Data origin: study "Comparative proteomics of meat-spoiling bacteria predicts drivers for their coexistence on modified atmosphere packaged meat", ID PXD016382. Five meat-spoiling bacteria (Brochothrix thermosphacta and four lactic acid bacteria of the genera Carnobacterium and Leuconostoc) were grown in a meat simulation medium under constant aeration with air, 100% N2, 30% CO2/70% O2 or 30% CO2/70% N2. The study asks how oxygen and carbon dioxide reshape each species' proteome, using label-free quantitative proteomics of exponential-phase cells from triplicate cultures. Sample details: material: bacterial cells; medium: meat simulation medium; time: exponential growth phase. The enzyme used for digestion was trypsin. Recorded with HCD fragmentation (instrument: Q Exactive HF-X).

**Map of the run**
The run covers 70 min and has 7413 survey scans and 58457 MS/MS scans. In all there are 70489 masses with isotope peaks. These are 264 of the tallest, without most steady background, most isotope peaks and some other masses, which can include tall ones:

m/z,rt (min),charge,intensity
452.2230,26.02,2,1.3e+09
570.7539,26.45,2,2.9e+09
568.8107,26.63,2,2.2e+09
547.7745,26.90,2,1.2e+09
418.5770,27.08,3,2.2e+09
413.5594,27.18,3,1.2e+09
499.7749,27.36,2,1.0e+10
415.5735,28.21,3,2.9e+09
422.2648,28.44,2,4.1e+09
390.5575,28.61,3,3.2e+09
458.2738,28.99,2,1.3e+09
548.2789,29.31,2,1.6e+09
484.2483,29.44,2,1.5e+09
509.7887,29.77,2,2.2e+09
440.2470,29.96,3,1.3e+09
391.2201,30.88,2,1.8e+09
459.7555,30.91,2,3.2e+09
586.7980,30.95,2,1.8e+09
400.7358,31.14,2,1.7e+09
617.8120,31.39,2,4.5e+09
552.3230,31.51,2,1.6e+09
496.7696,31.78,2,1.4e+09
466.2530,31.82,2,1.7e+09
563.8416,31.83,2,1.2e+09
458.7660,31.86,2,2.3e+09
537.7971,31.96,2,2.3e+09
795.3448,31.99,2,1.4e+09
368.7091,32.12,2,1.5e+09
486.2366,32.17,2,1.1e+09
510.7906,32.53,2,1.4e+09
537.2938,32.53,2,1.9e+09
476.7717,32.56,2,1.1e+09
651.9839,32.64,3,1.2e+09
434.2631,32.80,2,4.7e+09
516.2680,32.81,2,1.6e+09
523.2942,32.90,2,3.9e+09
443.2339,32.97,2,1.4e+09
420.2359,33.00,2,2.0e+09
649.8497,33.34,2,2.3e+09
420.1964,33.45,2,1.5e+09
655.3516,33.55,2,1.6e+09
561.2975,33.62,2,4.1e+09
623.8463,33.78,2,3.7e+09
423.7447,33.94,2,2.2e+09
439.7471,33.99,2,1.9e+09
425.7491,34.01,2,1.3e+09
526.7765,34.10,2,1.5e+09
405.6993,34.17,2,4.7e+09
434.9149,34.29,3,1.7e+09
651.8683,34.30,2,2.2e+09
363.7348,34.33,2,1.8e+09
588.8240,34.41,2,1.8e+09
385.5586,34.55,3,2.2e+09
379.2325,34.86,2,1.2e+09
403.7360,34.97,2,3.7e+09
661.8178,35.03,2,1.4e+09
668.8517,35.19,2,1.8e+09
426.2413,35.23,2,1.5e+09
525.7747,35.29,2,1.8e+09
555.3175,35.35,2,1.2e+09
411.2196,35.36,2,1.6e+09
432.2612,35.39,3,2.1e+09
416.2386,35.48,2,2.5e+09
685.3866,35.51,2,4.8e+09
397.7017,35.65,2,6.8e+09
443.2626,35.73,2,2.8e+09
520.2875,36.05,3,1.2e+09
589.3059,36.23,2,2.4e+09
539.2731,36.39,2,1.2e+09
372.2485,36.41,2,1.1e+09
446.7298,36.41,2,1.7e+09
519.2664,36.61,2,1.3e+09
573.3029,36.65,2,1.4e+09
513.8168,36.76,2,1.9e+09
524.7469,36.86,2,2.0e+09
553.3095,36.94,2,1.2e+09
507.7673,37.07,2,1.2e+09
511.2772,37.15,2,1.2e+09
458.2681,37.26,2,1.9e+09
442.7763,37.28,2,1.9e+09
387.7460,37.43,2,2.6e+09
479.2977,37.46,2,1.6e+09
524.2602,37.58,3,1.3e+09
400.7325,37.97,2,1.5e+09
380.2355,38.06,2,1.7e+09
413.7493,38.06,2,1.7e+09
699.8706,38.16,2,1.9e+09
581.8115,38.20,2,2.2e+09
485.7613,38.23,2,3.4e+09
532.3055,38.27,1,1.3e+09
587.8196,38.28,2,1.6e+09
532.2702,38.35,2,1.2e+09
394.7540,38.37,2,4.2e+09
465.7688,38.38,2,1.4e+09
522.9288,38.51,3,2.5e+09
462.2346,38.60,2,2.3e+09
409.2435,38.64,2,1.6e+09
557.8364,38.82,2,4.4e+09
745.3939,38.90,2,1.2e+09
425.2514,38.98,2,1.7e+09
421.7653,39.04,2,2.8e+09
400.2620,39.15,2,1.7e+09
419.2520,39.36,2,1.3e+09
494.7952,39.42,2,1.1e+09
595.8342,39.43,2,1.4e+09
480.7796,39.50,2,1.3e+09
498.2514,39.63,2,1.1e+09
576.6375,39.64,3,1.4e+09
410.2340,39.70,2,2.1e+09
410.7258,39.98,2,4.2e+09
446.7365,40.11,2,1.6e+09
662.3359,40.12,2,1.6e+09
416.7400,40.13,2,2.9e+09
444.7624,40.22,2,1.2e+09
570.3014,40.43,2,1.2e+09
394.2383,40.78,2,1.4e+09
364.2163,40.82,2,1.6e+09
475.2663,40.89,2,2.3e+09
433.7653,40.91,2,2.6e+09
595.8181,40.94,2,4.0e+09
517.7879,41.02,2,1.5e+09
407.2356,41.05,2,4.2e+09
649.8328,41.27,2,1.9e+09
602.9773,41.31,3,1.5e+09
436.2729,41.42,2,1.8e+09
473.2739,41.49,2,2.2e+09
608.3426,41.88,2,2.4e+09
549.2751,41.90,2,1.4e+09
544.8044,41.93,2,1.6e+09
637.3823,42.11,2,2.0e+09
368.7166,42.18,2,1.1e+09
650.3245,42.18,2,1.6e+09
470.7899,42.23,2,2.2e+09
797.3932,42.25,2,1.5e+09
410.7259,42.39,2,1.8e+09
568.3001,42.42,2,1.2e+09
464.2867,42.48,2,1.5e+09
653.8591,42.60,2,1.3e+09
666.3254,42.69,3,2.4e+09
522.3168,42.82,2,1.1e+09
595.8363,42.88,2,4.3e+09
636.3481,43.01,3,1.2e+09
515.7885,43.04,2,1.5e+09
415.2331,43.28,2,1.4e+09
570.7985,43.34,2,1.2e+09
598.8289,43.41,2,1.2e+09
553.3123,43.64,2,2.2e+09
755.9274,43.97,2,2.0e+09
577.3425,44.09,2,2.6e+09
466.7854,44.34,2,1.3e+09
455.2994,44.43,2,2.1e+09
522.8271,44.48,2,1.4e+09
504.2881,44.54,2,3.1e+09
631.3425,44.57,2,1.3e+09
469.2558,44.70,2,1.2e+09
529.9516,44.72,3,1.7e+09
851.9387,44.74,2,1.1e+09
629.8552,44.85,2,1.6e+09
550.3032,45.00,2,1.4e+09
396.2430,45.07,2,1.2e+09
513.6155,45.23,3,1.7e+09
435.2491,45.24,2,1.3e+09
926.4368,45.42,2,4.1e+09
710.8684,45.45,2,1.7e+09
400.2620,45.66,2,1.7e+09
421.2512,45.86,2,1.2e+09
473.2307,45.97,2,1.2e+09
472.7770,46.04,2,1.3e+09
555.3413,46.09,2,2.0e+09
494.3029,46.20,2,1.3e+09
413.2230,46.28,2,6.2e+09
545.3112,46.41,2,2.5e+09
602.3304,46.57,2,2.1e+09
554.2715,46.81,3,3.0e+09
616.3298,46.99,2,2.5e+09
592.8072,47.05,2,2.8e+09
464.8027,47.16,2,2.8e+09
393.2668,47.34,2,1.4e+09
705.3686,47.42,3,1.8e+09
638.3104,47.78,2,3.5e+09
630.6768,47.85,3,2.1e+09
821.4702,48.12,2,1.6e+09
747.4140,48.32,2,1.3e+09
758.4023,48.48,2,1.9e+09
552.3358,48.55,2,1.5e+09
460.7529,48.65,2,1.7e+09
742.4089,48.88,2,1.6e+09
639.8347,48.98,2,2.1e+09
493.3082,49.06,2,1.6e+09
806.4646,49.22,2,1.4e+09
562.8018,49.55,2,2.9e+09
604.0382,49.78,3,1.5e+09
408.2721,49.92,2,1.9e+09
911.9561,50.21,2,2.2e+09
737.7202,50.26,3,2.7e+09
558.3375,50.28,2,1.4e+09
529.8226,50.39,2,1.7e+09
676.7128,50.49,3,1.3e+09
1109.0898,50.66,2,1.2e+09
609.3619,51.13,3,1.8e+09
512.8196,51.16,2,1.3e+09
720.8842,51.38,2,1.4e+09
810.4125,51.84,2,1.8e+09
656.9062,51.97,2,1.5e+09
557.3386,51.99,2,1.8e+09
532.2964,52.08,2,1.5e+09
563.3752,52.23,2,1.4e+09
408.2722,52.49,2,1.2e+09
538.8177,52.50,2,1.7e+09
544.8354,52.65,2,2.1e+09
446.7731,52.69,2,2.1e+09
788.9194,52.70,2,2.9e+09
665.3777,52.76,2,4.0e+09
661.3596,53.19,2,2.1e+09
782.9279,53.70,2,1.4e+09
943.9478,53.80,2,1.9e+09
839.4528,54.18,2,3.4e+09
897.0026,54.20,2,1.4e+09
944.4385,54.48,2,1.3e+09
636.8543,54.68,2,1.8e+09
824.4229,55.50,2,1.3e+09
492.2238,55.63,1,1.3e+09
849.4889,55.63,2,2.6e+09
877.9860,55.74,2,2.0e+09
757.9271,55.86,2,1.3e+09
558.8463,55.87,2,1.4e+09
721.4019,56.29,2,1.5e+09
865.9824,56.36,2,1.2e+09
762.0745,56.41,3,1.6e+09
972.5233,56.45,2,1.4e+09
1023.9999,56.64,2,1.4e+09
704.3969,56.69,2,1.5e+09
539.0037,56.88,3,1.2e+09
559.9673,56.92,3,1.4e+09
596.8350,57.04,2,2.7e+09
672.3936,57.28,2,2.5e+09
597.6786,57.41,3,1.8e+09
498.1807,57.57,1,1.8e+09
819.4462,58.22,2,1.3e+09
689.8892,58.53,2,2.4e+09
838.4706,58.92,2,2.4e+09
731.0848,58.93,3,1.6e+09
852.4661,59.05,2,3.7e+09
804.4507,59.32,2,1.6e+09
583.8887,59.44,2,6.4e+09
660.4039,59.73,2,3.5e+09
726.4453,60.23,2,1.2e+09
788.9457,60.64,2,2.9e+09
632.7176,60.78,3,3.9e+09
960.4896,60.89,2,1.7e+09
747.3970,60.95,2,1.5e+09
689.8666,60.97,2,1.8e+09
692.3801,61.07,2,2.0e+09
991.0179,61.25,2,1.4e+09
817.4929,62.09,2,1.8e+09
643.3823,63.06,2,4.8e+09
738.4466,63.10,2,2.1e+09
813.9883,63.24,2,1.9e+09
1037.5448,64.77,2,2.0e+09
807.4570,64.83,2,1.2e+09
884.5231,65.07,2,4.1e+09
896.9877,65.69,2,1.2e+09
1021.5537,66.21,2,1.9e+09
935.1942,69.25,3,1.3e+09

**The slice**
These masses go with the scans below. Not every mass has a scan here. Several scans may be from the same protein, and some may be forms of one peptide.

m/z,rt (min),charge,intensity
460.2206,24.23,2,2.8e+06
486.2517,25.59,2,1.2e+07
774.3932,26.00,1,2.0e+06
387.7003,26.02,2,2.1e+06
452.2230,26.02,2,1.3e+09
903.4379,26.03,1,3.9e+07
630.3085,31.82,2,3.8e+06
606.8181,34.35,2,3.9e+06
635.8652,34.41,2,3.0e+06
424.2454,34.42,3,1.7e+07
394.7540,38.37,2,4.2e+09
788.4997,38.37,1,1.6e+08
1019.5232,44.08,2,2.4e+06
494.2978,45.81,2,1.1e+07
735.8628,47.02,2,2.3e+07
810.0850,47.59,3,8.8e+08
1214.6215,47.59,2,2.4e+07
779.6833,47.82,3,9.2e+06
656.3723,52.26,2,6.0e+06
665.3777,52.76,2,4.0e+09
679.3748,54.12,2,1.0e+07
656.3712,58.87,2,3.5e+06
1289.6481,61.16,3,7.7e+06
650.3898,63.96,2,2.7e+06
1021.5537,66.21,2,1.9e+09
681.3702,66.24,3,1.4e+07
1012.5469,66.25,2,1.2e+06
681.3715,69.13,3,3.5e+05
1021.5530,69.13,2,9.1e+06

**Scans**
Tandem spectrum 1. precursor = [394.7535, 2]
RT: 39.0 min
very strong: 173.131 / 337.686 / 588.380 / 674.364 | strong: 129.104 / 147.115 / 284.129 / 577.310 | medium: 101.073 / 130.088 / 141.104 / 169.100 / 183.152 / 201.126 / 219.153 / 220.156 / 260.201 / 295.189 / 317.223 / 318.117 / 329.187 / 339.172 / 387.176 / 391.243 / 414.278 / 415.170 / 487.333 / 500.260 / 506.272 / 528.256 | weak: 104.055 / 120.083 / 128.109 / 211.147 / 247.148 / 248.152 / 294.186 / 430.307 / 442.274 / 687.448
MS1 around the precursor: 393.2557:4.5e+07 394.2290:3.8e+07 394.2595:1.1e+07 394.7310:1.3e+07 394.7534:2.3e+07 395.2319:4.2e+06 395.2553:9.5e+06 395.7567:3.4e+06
Peak identities: y(1)-H2O 129.10 | y(1)-NH3 130.09 | y(1) 147.12 | a(2) 173.13 | b(2) 201.13 | y(2) 260.20 | y(3) 317.22 | int. TGLG 329.19 | y(4) 430.31 | y(5) 487.33 | y(6) 588.38 | y(7) 687.45
Ranked matches:
- TVTGLGLK (0.99)
Another precursor seems to contribute: IPADMLK, 2+, precursor 394.23. Ions: b(2) 211.15 | y(3) 391.24 | y(4) 506.27 | b(5) 528.26 | y(5) 577.31 | y(6) 674.36

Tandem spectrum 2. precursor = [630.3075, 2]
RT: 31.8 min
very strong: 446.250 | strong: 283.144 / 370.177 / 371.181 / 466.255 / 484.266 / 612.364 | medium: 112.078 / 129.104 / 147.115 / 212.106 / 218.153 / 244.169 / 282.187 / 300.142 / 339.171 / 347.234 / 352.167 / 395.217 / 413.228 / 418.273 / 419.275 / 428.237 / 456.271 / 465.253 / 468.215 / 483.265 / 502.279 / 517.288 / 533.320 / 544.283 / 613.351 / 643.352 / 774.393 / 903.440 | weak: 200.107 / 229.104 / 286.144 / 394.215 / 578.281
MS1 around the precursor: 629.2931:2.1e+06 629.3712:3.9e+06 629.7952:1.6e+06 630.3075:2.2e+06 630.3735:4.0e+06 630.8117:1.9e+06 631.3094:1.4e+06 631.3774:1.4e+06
Peak identities: y(1)-H2O 129.10 | y(1) 147.12 | y(2) 244.17 | b(3)-H2O 339.17 | b(4)-H2O 468.22 | y(5) 544.28 | y(6) 643.35 | y(7) 774.39 | y(8) 903.44
Ranked matches:
- EAK[+27.9949]EMVDNAPK (0.25)
- [+27.9949]-EAKEMVDNAPK (0.15)
Localization is not certain.

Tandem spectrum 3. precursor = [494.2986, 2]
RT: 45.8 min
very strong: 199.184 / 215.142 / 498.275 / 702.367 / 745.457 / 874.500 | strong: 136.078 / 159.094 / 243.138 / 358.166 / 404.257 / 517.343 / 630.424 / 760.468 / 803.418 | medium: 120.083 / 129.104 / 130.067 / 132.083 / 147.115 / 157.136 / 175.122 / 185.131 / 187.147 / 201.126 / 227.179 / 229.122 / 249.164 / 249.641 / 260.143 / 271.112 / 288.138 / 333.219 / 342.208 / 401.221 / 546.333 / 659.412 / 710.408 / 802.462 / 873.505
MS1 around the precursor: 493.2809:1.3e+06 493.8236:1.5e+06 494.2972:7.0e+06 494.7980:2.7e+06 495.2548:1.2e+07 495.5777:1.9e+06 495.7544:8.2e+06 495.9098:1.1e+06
Peak identities: y(1)-H2O 129.10 | y(1) 147.12 | int. IA-CO 157.14 | int. IA 185.13 | int. II-CO 199.18 | int. DI-CO 201.13 | a(2) 215.14 | int. II 227.18 | int. DI 229.12 | b(2) 243.14 | y(3) 333.22 | int. DII 342.21 | b(3) 358.17 | y(4) 404.26 | y(5) 517.34 | y(6) 630.42 | y(7) 745.46 | y(8) 874.50
Ranked matches:
- IEDIIASVK (0.99)

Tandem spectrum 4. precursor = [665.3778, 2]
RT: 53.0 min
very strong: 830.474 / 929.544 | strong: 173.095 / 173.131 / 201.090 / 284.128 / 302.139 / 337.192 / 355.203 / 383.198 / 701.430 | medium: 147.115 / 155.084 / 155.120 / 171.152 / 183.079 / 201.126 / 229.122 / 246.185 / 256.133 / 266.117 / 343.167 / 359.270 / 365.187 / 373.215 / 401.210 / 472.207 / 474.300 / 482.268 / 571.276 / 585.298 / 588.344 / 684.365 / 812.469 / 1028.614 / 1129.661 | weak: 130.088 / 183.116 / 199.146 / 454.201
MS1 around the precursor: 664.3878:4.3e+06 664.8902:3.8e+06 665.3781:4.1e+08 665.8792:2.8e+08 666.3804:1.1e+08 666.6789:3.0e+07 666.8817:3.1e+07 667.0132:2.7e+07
Peak identities: y(1)-NH3 130.09 | y(1) 147.12 | int. VV-CO 171.15 | a(2) 173.10 | int. TV-CO 173.13 | b(2)-H2O 183.08 | int. TV-H2O 183.12 | int. VV 199.15 | b(2) 201.09 | int. TV 201.13 | int. VE 229.12 | y(2) 246.19 | b(3)-H2O 284.13 | b(3) 302.14 | int. LND 343.17 | y(3) 359.27 | a(4) 373.22 | b(4)-H2O 383.20 | b(4) 401.21 | y(4) 474.30 | b(5)-H2O 482.27 | y(5) 588.34 | y(6) 701.43 | y(7)-H2O 812.47 | y(7) 830.47 | y(8) 929.54 | y(9) 1028.61 | y(10) 1129.66
Ranked matches:
- EATVVELNDLVK (0.99)

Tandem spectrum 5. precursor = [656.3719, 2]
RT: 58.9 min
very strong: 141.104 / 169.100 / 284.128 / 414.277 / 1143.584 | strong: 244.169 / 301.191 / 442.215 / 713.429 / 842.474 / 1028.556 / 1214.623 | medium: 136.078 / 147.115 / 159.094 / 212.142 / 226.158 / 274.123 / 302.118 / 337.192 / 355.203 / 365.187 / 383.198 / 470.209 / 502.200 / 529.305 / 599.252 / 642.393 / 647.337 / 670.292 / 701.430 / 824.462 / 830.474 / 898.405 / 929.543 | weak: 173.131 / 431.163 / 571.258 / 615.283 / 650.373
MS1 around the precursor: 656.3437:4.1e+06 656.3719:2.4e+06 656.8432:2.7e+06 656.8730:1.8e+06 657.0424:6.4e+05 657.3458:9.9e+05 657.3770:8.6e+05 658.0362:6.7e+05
Peak identities: y(1) 147.12 | b(3) 284.13 | a(4) 355.20 | b(4)-H2O 365.19 | b(4) 383.20 | y(6) 701.43 | y(7) 830.47 | y(8) 929.54
Ranked matches:
- [-18.0106]-EATVVELNDLVK (0.30)

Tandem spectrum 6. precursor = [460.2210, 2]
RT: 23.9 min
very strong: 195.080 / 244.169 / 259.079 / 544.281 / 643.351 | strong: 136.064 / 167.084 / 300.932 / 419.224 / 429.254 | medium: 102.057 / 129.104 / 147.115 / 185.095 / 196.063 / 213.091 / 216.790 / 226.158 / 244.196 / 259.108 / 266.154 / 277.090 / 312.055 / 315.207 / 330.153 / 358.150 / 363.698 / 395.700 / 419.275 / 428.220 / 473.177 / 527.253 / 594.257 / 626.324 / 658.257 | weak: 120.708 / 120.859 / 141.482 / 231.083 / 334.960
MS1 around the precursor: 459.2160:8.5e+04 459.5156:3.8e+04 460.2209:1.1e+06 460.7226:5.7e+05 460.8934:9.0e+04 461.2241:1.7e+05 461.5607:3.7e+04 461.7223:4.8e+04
Peak identities: a(1) 102.06 | y(1)-H2O 129.10 | y(1) 147.12 | b(2)-CH4SO 213.09 | y(2)-H2O 226.16 | y(2) 244.17 | b(2)-H2O 259.08 | b(2) 277.09 | y(3) 315.21 | b(3)-H2O 358.15 | y(7)-CH4SO++ 363.70 | y(7)++ 395.70 | precursor-CH4SO++ 428.22 | y(4) 429.25 | b(4)-H2O 473.18 | y(5)-NH3 527.25 | y(5) 544.28 | y(6)-NH3 626.32 | y(6) 643.35 | b(6)-H2O 658.26
Ranked matches:
- EM[+15.9949]VDNAPK (0.99)

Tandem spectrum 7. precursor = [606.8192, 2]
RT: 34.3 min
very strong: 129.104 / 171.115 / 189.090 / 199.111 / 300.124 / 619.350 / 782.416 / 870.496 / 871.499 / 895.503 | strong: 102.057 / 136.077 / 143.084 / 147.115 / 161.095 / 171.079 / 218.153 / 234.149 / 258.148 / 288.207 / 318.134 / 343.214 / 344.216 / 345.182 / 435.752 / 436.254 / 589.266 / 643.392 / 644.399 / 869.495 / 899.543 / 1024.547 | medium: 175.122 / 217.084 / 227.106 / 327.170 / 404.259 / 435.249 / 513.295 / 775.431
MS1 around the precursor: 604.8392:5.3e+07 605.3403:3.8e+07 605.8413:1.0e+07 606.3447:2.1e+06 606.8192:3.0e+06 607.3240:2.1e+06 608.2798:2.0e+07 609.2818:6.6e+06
Peak identities: imm. E 102.06 | y(1)-H2O 129.10 | imm. Y 136.08 | y(1) 147.12 | a(2) 161.10 | b(2)-H2O 171.08 | int. AV 171.12 | b(2) 189.09 | int. SE 217.08 | y(2) 234.15 | y(5)-NH3++ 258.15 | b(3)-H2O 300.12 | b(3) 318.13 | y(4) 404.26 | y(6) 619.35 | y(7) 782.42 | y(8) 895.50 | y(9) 1024.55
Ranked matches:
- TSELYSQAVSK (0.99)

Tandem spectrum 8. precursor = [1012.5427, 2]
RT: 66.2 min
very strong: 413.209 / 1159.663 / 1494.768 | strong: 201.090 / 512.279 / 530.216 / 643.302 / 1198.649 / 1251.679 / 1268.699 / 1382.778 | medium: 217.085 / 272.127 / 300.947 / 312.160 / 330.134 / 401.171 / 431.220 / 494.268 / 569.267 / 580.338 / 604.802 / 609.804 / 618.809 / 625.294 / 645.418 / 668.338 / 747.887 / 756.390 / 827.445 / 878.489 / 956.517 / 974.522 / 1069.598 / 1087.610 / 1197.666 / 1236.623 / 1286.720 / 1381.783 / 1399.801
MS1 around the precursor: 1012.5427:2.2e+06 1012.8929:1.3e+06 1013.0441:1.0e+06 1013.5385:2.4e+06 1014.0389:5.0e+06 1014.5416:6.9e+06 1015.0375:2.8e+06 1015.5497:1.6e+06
Peak identities: no assignments
Ranked matches: unknown

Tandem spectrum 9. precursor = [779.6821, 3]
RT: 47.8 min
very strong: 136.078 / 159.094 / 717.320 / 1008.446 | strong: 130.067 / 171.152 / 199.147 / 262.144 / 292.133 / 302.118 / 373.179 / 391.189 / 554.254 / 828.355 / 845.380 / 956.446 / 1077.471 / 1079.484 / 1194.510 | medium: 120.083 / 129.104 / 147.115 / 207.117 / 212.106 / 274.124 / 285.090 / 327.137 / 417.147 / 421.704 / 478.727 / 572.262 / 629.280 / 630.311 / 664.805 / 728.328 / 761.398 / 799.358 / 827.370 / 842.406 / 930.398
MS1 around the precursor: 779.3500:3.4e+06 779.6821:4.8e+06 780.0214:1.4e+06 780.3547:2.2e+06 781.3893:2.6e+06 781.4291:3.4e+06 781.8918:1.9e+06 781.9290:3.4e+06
Peak identities: y(1)-H2O 129.10 | imm. Y 136.08 | y(1) 147.12 | imm. W 159.09 | b(2) 212.11 | y(2) 262.14 | int. DW-CO 274.12 | int. YQ 292.13 | int. DW 302.12 | b(3) 327.14 | y(3)-H2O 373.18 | y(3) 391.19 | int. DWD 417.15 | b(9)++ 478.73 | y(4) 554.25 | b(11)++ 629.28 | b(12)++ 664.81 | y(5) 717.32 | b(7) 728.33 | y(6)-H2O 827.37 | y(6)-NH3 828.36 | y(6) 845.38 | b(9) 956.45 | y(7) 1008.45 | y(8) 1079.48 | y(9) 1194.51
Ranked matches:
- NPDKEGSIDWDAYQYYEDK isolated at M+1 (0.99)

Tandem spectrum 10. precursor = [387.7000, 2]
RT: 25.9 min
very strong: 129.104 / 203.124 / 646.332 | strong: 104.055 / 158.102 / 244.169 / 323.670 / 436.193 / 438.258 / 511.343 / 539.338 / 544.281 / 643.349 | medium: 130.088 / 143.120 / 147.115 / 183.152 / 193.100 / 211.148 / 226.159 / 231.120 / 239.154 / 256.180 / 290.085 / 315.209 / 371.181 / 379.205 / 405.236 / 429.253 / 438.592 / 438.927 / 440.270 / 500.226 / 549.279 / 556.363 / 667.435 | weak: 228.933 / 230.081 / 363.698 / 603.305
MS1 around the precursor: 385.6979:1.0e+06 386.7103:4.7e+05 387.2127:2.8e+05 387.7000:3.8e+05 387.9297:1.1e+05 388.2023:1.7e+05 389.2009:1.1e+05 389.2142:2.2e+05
Relative to scan 6, the neutral mass is about 145.04 Da lighter. The peaks in common include that scan's y(1), y(2), y(3), y(4), y(5) and y(6).
Peak identities: imm. M 104.06 | y(1)-H2O 129.10 | y(1)-NH3 130.09 | y(1) 147.12 | a(2) 203.12 | y(2)-H2O 226.16 | b(2) 231.12 | y(2) 244.17 | y(3) 315.21 | y(4) 429.25 | y(5) 544.28 | y(6) 643.35
Ranked matches:
- MVDNAPK (0.99)

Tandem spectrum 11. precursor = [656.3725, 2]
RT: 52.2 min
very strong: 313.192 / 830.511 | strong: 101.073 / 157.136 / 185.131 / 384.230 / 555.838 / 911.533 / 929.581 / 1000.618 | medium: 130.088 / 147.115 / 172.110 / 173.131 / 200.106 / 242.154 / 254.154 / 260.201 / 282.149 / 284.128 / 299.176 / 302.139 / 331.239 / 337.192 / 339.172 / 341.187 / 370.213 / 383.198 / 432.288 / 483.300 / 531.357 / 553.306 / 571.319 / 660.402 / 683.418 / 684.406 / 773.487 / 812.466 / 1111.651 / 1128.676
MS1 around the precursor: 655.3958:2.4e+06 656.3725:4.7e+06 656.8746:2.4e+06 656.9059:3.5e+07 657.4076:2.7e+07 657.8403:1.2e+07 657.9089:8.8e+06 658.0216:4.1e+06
Peak identities: y(1)-NH3 130.09 | y(1) 147.12 | b(3)-H2O 284.13 | b(3) 302.14 | b(4)-H2O 383.20 | y(5)-NH3 553.31 | y(6) 683.42 | y(7) 812.47 | y(8) 911.53 | y(10) 1111.65
Ranked matches:
- EATVVELND[-18.0106]LVK (0.35)

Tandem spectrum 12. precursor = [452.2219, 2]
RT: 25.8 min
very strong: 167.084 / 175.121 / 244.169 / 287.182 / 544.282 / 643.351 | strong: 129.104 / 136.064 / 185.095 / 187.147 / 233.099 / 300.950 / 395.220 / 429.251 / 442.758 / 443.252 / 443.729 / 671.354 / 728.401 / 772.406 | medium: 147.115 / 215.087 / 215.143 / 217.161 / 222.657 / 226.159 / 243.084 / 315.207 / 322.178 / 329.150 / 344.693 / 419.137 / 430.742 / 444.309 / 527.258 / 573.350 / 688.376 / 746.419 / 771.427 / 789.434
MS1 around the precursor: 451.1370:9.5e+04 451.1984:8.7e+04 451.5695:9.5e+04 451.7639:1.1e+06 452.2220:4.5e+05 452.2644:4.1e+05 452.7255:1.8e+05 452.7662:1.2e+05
Compared with scan 6, this peptide measures about 16.00 Da lighter. The peaks in common include that scan's y(1), y(2), y(3), y(4), y(5) and y(6).
Peak identities: y(1)-H2O 129.10 | y(1) 147.12 | y(2)-H2O 226.16 | a(2) 233.10 | b(2)-H2O 243.08 | y(2) 244.17 | y(3) 315.21 | y(6)++ 322.18 | int. VDN 329.15 | y(4) 429.25 | y(5)-NH3 527.26 | y(5) 544.28 | y(6) 643.35
Ranked matches:
- EMVDNAPK (0.99)

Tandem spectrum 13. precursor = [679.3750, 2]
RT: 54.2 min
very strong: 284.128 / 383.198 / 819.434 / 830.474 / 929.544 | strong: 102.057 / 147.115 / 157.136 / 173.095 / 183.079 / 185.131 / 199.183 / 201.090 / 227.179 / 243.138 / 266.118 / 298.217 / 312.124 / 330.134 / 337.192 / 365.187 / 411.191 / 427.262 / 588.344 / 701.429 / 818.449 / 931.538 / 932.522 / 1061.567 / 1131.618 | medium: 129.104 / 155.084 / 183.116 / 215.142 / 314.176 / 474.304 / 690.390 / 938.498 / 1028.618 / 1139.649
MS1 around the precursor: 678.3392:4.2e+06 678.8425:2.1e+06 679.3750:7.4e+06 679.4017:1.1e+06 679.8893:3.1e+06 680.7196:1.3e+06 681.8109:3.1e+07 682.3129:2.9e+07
Relative to scan 4, this peptide measures about 27.99 Da heavier. Shared peaks include that scan's b(2), y(1), y(4), y(5), y(6), y(7), y(8) and y(9). Moved by the same mass: scan 4's b(3) to 330.13.
Peak identities: a(1) 102.06 | y(1)-H2O 129.10 | y(1) 147.12 | a(2) 173.10 | b(2)-H2O 183.08 | b(2) 201.09 | b(3)-H2O 312.12 | b(3) 330.13 | b(4)-H2O 411.19 | y(4) 474.30 | y(5) 588.34 | y(6) 701.43 | y(7) 830.47 | y(8) 929.54 | y(9) 1028.62 | y(10)-H2O 1139.65
Ranked matches:
- EAT[+27.9949]VVELNDLVK (0.90)

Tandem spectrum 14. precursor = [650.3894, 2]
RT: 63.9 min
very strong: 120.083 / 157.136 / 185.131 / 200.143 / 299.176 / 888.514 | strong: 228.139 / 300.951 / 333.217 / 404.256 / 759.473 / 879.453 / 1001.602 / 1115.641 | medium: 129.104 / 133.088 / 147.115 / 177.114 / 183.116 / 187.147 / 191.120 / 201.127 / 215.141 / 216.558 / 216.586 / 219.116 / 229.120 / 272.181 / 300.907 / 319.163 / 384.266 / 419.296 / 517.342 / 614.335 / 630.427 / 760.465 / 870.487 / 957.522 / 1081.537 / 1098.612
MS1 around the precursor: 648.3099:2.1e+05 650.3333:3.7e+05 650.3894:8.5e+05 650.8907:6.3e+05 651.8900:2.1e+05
Peak identities: no assignments
Ranked matches: no reliable match

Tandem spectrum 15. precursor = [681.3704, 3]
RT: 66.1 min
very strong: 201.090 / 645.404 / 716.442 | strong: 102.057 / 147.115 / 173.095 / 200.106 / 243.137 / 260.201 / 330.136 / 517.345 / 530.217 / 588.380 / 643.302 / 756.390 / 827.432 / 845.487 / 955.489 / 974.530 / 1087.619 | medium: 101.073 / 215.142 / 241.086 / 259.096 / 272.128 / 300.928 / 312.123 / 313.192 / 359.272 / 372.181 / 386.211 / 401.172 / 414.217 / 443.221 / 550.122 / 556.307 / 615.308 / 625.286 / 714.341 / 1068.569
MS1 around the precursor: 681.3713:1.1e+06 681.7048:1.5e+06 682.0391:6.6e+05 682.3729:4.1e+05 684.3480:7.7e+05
Peak identities: imm. Q 101.07 | imm. E 102.06 | y(1) 147.12 | a(2) 173.10 | int. AQ 200.11 | b(2) 201.09 | int. EI-CO 215.14 | int. EE-H2O 241.09 | int. EI 243.14 | int. EE 259.10 | y(2) 260.20 | b(3) 272.13 | int. EAE-H2O 312.12 | int. LAQ 313.19 | int. EAE 330.14 | y(3) 359.27 | int. EEI 372.18 | b(4) 401.17 | int. AEEI 443.22 | y(5) 517.35 | b(5) 530.22 | y(6) 588.38 | a(6) 615.31 | b(6) 643.30 | y(7) 645.40 | y(8) 716.44 | b(7) 756.39 | b(8) 827.43 | y(9) 845.49 | b(9) 955.49 | y(10) 974.53 | b(10) 1068.57 | y(11) 1087.62
Ranked matches:
- AEAEEILAQLEEAGASAVIK (0.99)

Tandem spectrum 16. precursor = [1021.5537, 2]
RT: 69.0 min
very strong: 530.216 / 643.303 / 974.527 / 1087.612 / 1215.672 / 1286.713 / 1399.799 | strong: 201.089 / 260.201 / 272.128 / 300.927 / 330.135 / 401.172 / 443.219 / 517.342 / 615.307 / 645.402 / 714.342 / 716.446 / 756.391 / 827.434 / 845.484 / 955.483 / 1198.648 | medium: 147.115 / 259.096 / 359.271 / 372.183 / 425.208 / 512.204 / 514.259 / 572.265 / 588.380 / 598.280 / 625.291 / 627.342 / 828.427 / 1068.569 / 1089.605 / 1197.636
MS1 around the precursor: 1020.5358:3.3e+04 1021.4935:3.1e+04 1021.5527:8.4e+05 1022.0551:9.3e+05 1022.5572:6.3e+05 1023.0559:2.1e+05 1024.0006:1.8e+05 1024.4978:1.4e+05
Same neutral mass as scan 15, in a different charge state, but 3 min later. Shared peaks include scan 15's y(3), y(5), y(6), y(7), y(8), y(9), y(10) and y(11).
Peak identities: y(1) 147.12 | b(2) 201.09 | int. EE 259.10 | y(2) 260.20 | b(3) 272.13 | int. EAE 330.14 | y(3) 359.27 | int. EEI 372.18 | b(4) 401.17 | int. AEEI 443.22 | b(5)-H2O 512.20 | y(5) 517.34 | b(5) 530.22 | y(6) 588.38 | a(6) 615.31 | b(6)-H2O 625.29 | b(6) 643.30 | y(7) 645.40 | y(8) 716.45 | b(7) 756.39 | b(8) 827.43 | y(9) 845.48 | b(9) 955.48 | y(10) 974.53 | b(10) 1068.57 | y(11) 1087.61 | y(12)-NH3 1198.65 | y(12) 1215.67 | y(13) 1286.71 | y(14) 1399.80
Ranked matches:
- AEAEEILAQLEEAGASAVIK (0.99)

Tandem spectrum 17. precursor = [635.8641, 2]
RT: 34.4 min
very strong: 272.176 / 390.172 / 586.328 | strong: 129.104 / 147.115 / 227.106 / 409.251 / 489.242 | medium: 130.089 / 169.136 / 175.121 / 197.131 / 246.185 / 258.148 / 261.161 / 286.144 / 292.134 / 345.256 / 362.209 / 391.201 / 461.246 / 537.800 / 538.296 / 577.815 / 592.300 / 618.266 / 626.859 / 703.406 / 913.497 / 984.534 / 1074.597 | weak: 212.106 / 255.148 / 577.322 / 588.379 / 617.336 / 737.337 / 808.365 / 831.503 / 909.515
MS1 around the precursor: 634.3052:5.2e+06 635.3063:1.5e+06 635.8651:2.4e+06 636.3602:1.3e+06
Peak identities: y(1)-H2O 129.10 | y(1)-NH3 130.09 | y(1) 147.12 | a(2) 169.14 | b(2) 197.13 | y(2) 261.16 | y(3) 362.21 | y(9)++ 537.80 | y(10)-H2O++ 577.32 | y(10)-NH3++ 577.82 | y(10)++ 586.33 | y(5) 588.38 | precursor-H2O++ 626.86 | y(6) 703.41 | y(7) 831.50 | b(8) 909.52 | y(9) 1074.60
Ranked matches:
- VPNEKDILTNK (0.99)

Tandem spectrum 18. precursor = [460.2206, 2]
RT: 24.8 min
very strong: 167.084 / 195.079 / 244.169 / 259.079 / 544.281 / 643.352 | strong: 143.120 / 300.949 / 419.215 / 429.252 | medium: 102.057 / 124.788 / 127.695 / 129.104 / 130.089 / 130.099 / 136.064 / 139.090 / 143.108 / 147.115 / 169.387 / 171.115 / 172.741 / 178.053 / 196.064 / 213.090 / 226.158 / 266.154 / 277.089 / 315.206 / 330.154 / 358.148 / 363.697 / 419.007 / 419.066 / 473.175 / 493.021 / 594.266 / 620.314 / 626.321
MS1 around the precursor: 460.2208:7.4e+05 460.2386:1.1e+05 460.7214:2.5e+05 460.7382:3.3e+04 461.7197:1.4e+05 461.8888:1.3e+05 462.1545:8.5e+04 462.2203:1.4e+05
The same precursor as scan 6. The peaks in common include that scan's b(2), y(1), y(2), y(3), y(4), y(5) and y(6).
Peak identities: a(1) 102.06 | y(1)-H2O 129.10 | y(1)-NH3 130.09 | y(1) 147.12 | b(2)-CH4SO 213.09 | y(2)-H2O 226.16 | y(2) 244.17 | b(2)-H2O 259.08 | b(2) 277.09 | y(3) 315.21 | b(3)-H2O 358.15 | y(4) 429.25 | b(4)-H2O 473.18 | y(5) 544.28 | y(6)-NH3 626.32 | y(6) 643.35
Ranked matches:
- EM[+15.9949]VDNAPK (0.99)

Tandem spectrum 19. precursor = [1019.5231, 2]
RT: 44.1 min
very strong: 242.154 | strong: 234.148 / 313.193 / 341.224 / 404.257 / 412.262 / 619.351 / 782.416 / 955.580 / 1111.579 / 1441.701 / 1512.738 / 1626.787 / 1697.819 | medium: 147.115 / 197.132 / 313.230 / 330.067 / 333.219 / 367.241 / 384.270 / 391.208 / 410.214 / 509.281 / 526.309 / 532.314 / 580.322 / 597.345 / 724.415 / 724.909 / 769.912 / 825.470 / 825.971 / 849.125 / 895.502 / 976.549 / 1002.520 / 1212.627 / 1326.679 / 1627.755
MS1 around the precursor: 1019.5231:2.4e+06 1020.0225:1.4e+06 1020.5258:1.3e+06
Against scan 7, the neutral mass is about 825.41 Da heavier. Shared peaks include scan 7's y(1), y(2), y(4), y(6), y(7) and y(8).
Peak identities: y(1) 147.12 | y(2) 234.15 | b(3) 242.15 | a(4) 313.23 | y(3) 333.22 | b(4) 341.22 | y(4) 404.26 | b(5) 412.26 | b(6)-NH3 509.28 | b(6) 526.31 | y(5) 532.31 | b(7)-NH3 580.32 | b(7) 597.35 | y(6) 619.35 | y(7) 782.42 | y(8) 895.50 | y(10) 1111.58 | y(11) 1212.63 | y(12) 1326.68 | y(13) 1441.70 | y(14) 1512.74 | y(15) 1626.79 | y(16) 1697.82
Ranked matches:
- AAVVANADNTSELYSQAVSK (0.99)

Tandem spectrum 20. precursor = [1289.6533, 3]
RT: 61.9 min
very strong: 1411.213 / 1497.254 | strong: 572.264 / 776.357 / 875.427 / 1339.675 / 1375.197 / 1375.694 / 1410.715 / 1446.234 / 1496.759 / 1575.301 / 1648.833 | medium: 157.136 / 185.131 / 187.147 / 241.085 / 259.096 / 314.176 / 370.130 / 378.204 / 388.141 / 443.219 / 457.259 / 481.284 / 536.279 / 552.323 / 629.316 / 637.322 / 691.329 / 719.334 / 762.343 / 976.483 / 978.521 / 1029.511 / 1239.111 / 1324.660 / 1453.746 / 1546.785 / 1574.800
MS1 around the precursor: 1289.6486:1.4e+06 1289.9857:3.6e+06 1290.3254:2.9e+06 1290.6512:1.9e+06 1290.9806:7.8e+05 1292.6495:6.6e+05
Peak identities: a(2) 157.14 | b(2) 185.13 | int. EE-H2O 241.09 | int. EE 259.10 | b(3) 314.18 | int. EEE-H2O 370.13 | y(4) 378.20 | int. EEE 388.14 | b(4) 443.22 | int. PVAAAA 481.28 | y(6) 536.28 | b(5) 572.26 | y(7) 637.32 | b(6) 719.33 | b(7) 776.36 | b(8) 875.43 | b(9) 976.48 | y(10) 978.52 | b(10)-H2O 1029.51 | y(28)++ 1339.68 | y(29)++ 1375.20 | y(29)++ M+1 1375.69 | y(30)++ 1410.72 | y(30)++ M+1 1411.21 | y(31)++ 1446.23 | y(32)++ 1496.76 | y(32)++ M+1 1497.25 | y(34)++ 1574.80 | y(34)++ M+1 1575.30
Ranked matches:
- AIEEEFGVTAAAPVAAAAAGAAAEEKTEFDVELTSAGSSK (0.90)

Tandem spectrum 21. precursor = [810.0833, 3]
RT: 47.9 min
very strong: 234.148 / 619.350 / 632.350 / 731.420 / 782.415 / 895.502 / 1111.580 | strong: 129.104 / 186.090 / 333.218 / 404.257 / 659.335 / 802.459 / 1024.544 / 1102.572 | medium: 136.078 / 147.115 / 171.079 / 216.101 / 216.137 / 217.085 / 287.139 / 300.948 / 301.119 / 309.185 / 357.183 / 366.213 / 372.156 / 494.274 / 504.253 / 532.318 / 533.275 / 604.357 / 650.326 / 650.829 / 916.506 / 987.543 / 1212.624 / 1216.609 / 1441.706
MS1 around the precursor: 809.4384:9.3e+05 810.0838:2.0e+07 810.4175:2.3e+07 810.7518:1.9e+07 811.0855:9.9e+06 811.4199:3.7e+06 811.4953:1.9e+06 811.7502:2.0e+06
Relative to scan 19, the neutral mass is about 390.20 Da heavier. Shared peaks include that scan's y(4), y(5), y(6), y(7), y(8), y(10), y(11) and y(13). Shifted by that mass: scan 19's b(3) to 632.35 (b(6) here), b(4) to 731.42 (b(7) here), b(5) to 802.46 (b(8) here), b(6) to 916.51 (b(9) here), b(7) to 987.54 (b(10) here).
Peak identities: y(1)-H2O 129.10 | imm. Y 136.08 | y(1) 147.12 | int. AN 186.09 | int. NT 216.10 | y(2)-H2O 216.14 | int. SE 217.09 | y(2) 234.15 | int. SQA 287.14 | int. NAD 301.12 | y(3) 333.22 | int. DAAV 357.18 | b(7)++ 366.21 | int. ANAD 372.16 | y(4) 404.26 | b(10)++ 494.27 | y(5) 532.32 | b(5) 533.28 | a(6) 604.36 | y(6) 619.35 | b(6) 632.35 | b(13)-H2O++ 650.33 | b(13)-H2O++ M+1 650.83 | b(13)++ 659.34 | b(7) 731.42 | y(7) 782.42 | b(8) 802.46 | y(8) 895.50 | b(9) 916.51 | b(10) 987.54 | y(9) 1024.54 | b(11) 1102.57 | y(10) 1111.58 | y(11) 1212.62 | b(12) 1216.61 | y(13) 1441.71
Ranked matches:
- KFDAAVVANADNTSELYSQAVSK (0.99)

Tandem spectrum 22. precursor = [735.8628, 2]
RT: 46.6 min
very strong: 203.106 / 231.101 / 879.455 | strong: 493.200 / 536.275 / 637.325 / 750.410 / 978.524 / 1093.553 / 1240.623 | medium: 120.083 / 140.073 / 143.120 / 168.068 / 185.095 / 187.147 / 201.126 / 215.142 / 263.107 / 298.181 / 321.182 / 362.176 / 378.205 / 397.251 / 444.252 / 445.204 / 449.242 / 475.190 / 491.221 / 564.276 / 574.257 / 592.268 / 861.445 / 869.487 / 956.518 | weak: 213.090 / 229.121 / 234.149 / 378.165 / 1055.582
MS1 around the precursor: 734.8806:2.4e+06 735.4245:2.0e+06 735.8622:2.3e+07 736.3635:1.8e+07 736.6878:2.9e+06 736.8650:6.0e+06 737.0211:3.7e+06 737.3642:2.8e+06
Compared with scan 20, the neutral mass is about 2396.23 Da lighter. Recurring here: that scan's y(4), y(6), y(7) and y(10).
Peak identities: imm. F 120.08 | int. VE-CO 201.13 | a(2) 203.11 | b(2)-H2O 213.09 | int. VE 229.12 | b(2) 231.10 | y(2) 234.15 | int. FD 263.11 | y(3) 321.18 | int. FDV 362.18 | y(4) 378.21 | y(5) 449.24 | b(4)-H2O 475.19 | int. EFDV 491.22 | b(4) 493.20 | y(6) 536.28 | a(5) 564.28 | b(5)-H2O 574.26 | b(5) 592.27 | y(7) 637.33 | y(8) 750.41 | y(9)-H2O 861.45 | y(9) 879.46 | y(10) 978.52 | y(11) 1093.55 | y(12) 1240.62
Ranked matches:
- TEFDVELTSAGSSK (0.99)
Another precursor seems to contribute: TLTVVSPISGAPAEK, 2+, precursor 735.43. Ions: b(2) 215.14 | y(4) 444.25 | y(9) 869.49 | y(10) 956.52 | y(11) 1055.58

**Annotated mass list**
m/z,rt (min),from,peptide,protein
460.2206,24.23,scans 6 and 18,EM[+15.9949]VDNAPK,rplL
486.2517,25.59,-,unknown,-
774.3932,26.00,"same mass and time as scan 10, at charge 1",MVDNAPK,rplL
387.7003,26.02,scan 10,MVDNAPK,rplL
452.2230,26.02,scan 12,EMVDNAPK,rplL
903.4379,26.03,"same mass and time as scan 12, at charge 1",EMVDNAPK,rplL
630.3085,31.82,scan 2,EAK[+27.9949]EMVDNAPK (only a guess),"rplL, if the peptide is right"
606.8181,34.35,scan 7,TSELYSQAVSK,rpsT
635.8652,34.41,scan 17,VPNEKDILTNK,DUF1775 domain-containing protein (A0A1D2KDZ1)
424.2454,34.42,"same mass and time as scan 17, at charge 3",VPNEKDILTNK,DUF1775 domain-containing protein (A0A1D2KDZ1)
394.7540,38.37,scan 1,TVTGLGLK,rplL
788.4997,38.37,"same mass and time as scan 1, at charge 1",TVTGLGLK,rplL
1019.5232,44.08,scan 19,AAVVANADNTSELYSQAVSK,rpsT
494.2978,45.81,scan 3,IEDIIASVK,rplL
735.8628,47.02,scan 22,TEFDVELTSAGSSK,rplL
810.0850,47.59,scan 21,KFDAAVVANADNTSELYSQAVSK,rpsT
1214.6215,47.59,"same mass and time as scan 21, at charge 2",KFDAAVVANADNTSELYSQAVSK,rpsT
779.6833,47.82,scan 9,NPDKEGSIDWDAYQYYEDK isolated at M+1,DUF1775 domain-containing protein (A0A1D2KDZ1)
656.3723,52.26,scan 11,EATVVELND[-18.0106]LVK (only a guess),"rplL, if the peptide is right"
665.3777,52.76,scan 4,EATVVELNDLVK,rplL
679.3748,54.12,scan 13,EAT[+27.9949]VVELNDLVK,rplL
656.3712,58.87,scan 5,[-18.0106]-EATVVELNDLVK (only a guess),"rplL, if the peptide is right"
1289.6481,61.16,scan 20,AIEEEFGVTAAAPVAAAAAGAAAEEKTEFDVELTSAGSSK,rplL
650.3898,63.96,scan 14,unknown,-
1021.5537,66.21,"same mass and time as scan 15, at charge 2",AEAEEILAQLEEAGASAVIK,rplL
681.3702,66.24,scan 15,AEAEEILAQLEEAGASAVIK,rplL
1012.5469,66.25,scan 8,unknown,-
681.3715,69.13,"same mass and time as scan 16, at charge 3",AEAEEILAQLEEAGASAVIK,rplL
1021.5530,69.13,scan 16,AEAEEILAQLEEAGASAVIK,rplL

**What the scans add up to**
- Scans 1, 3, 4, 6, 10, 12, 13, 15, 16, 18, 20 and 22: 8 peptides of Large ribosomal subunit protein bL12 (rplL, A0A1D2L462). These scans cover residues 5-65, 74-81, 85-92 and 101-120 of its 120 residues. Scans 2, 5 and 11 may belong here too.
- Scans 7, 19 and 21: 3 peptides of Small ribosomal subunit protein bS20 (rpsT, A0A1D2LFN6). These scans cover residues 34-56 of its 84 residues.
- Scans 9 and 17: 2 peptides of DUF1775 domain-containing protein (CNY62_04035, A0A1D2KDZ1). These scans cover residues 44-54 and 114-132 of its 208 residues.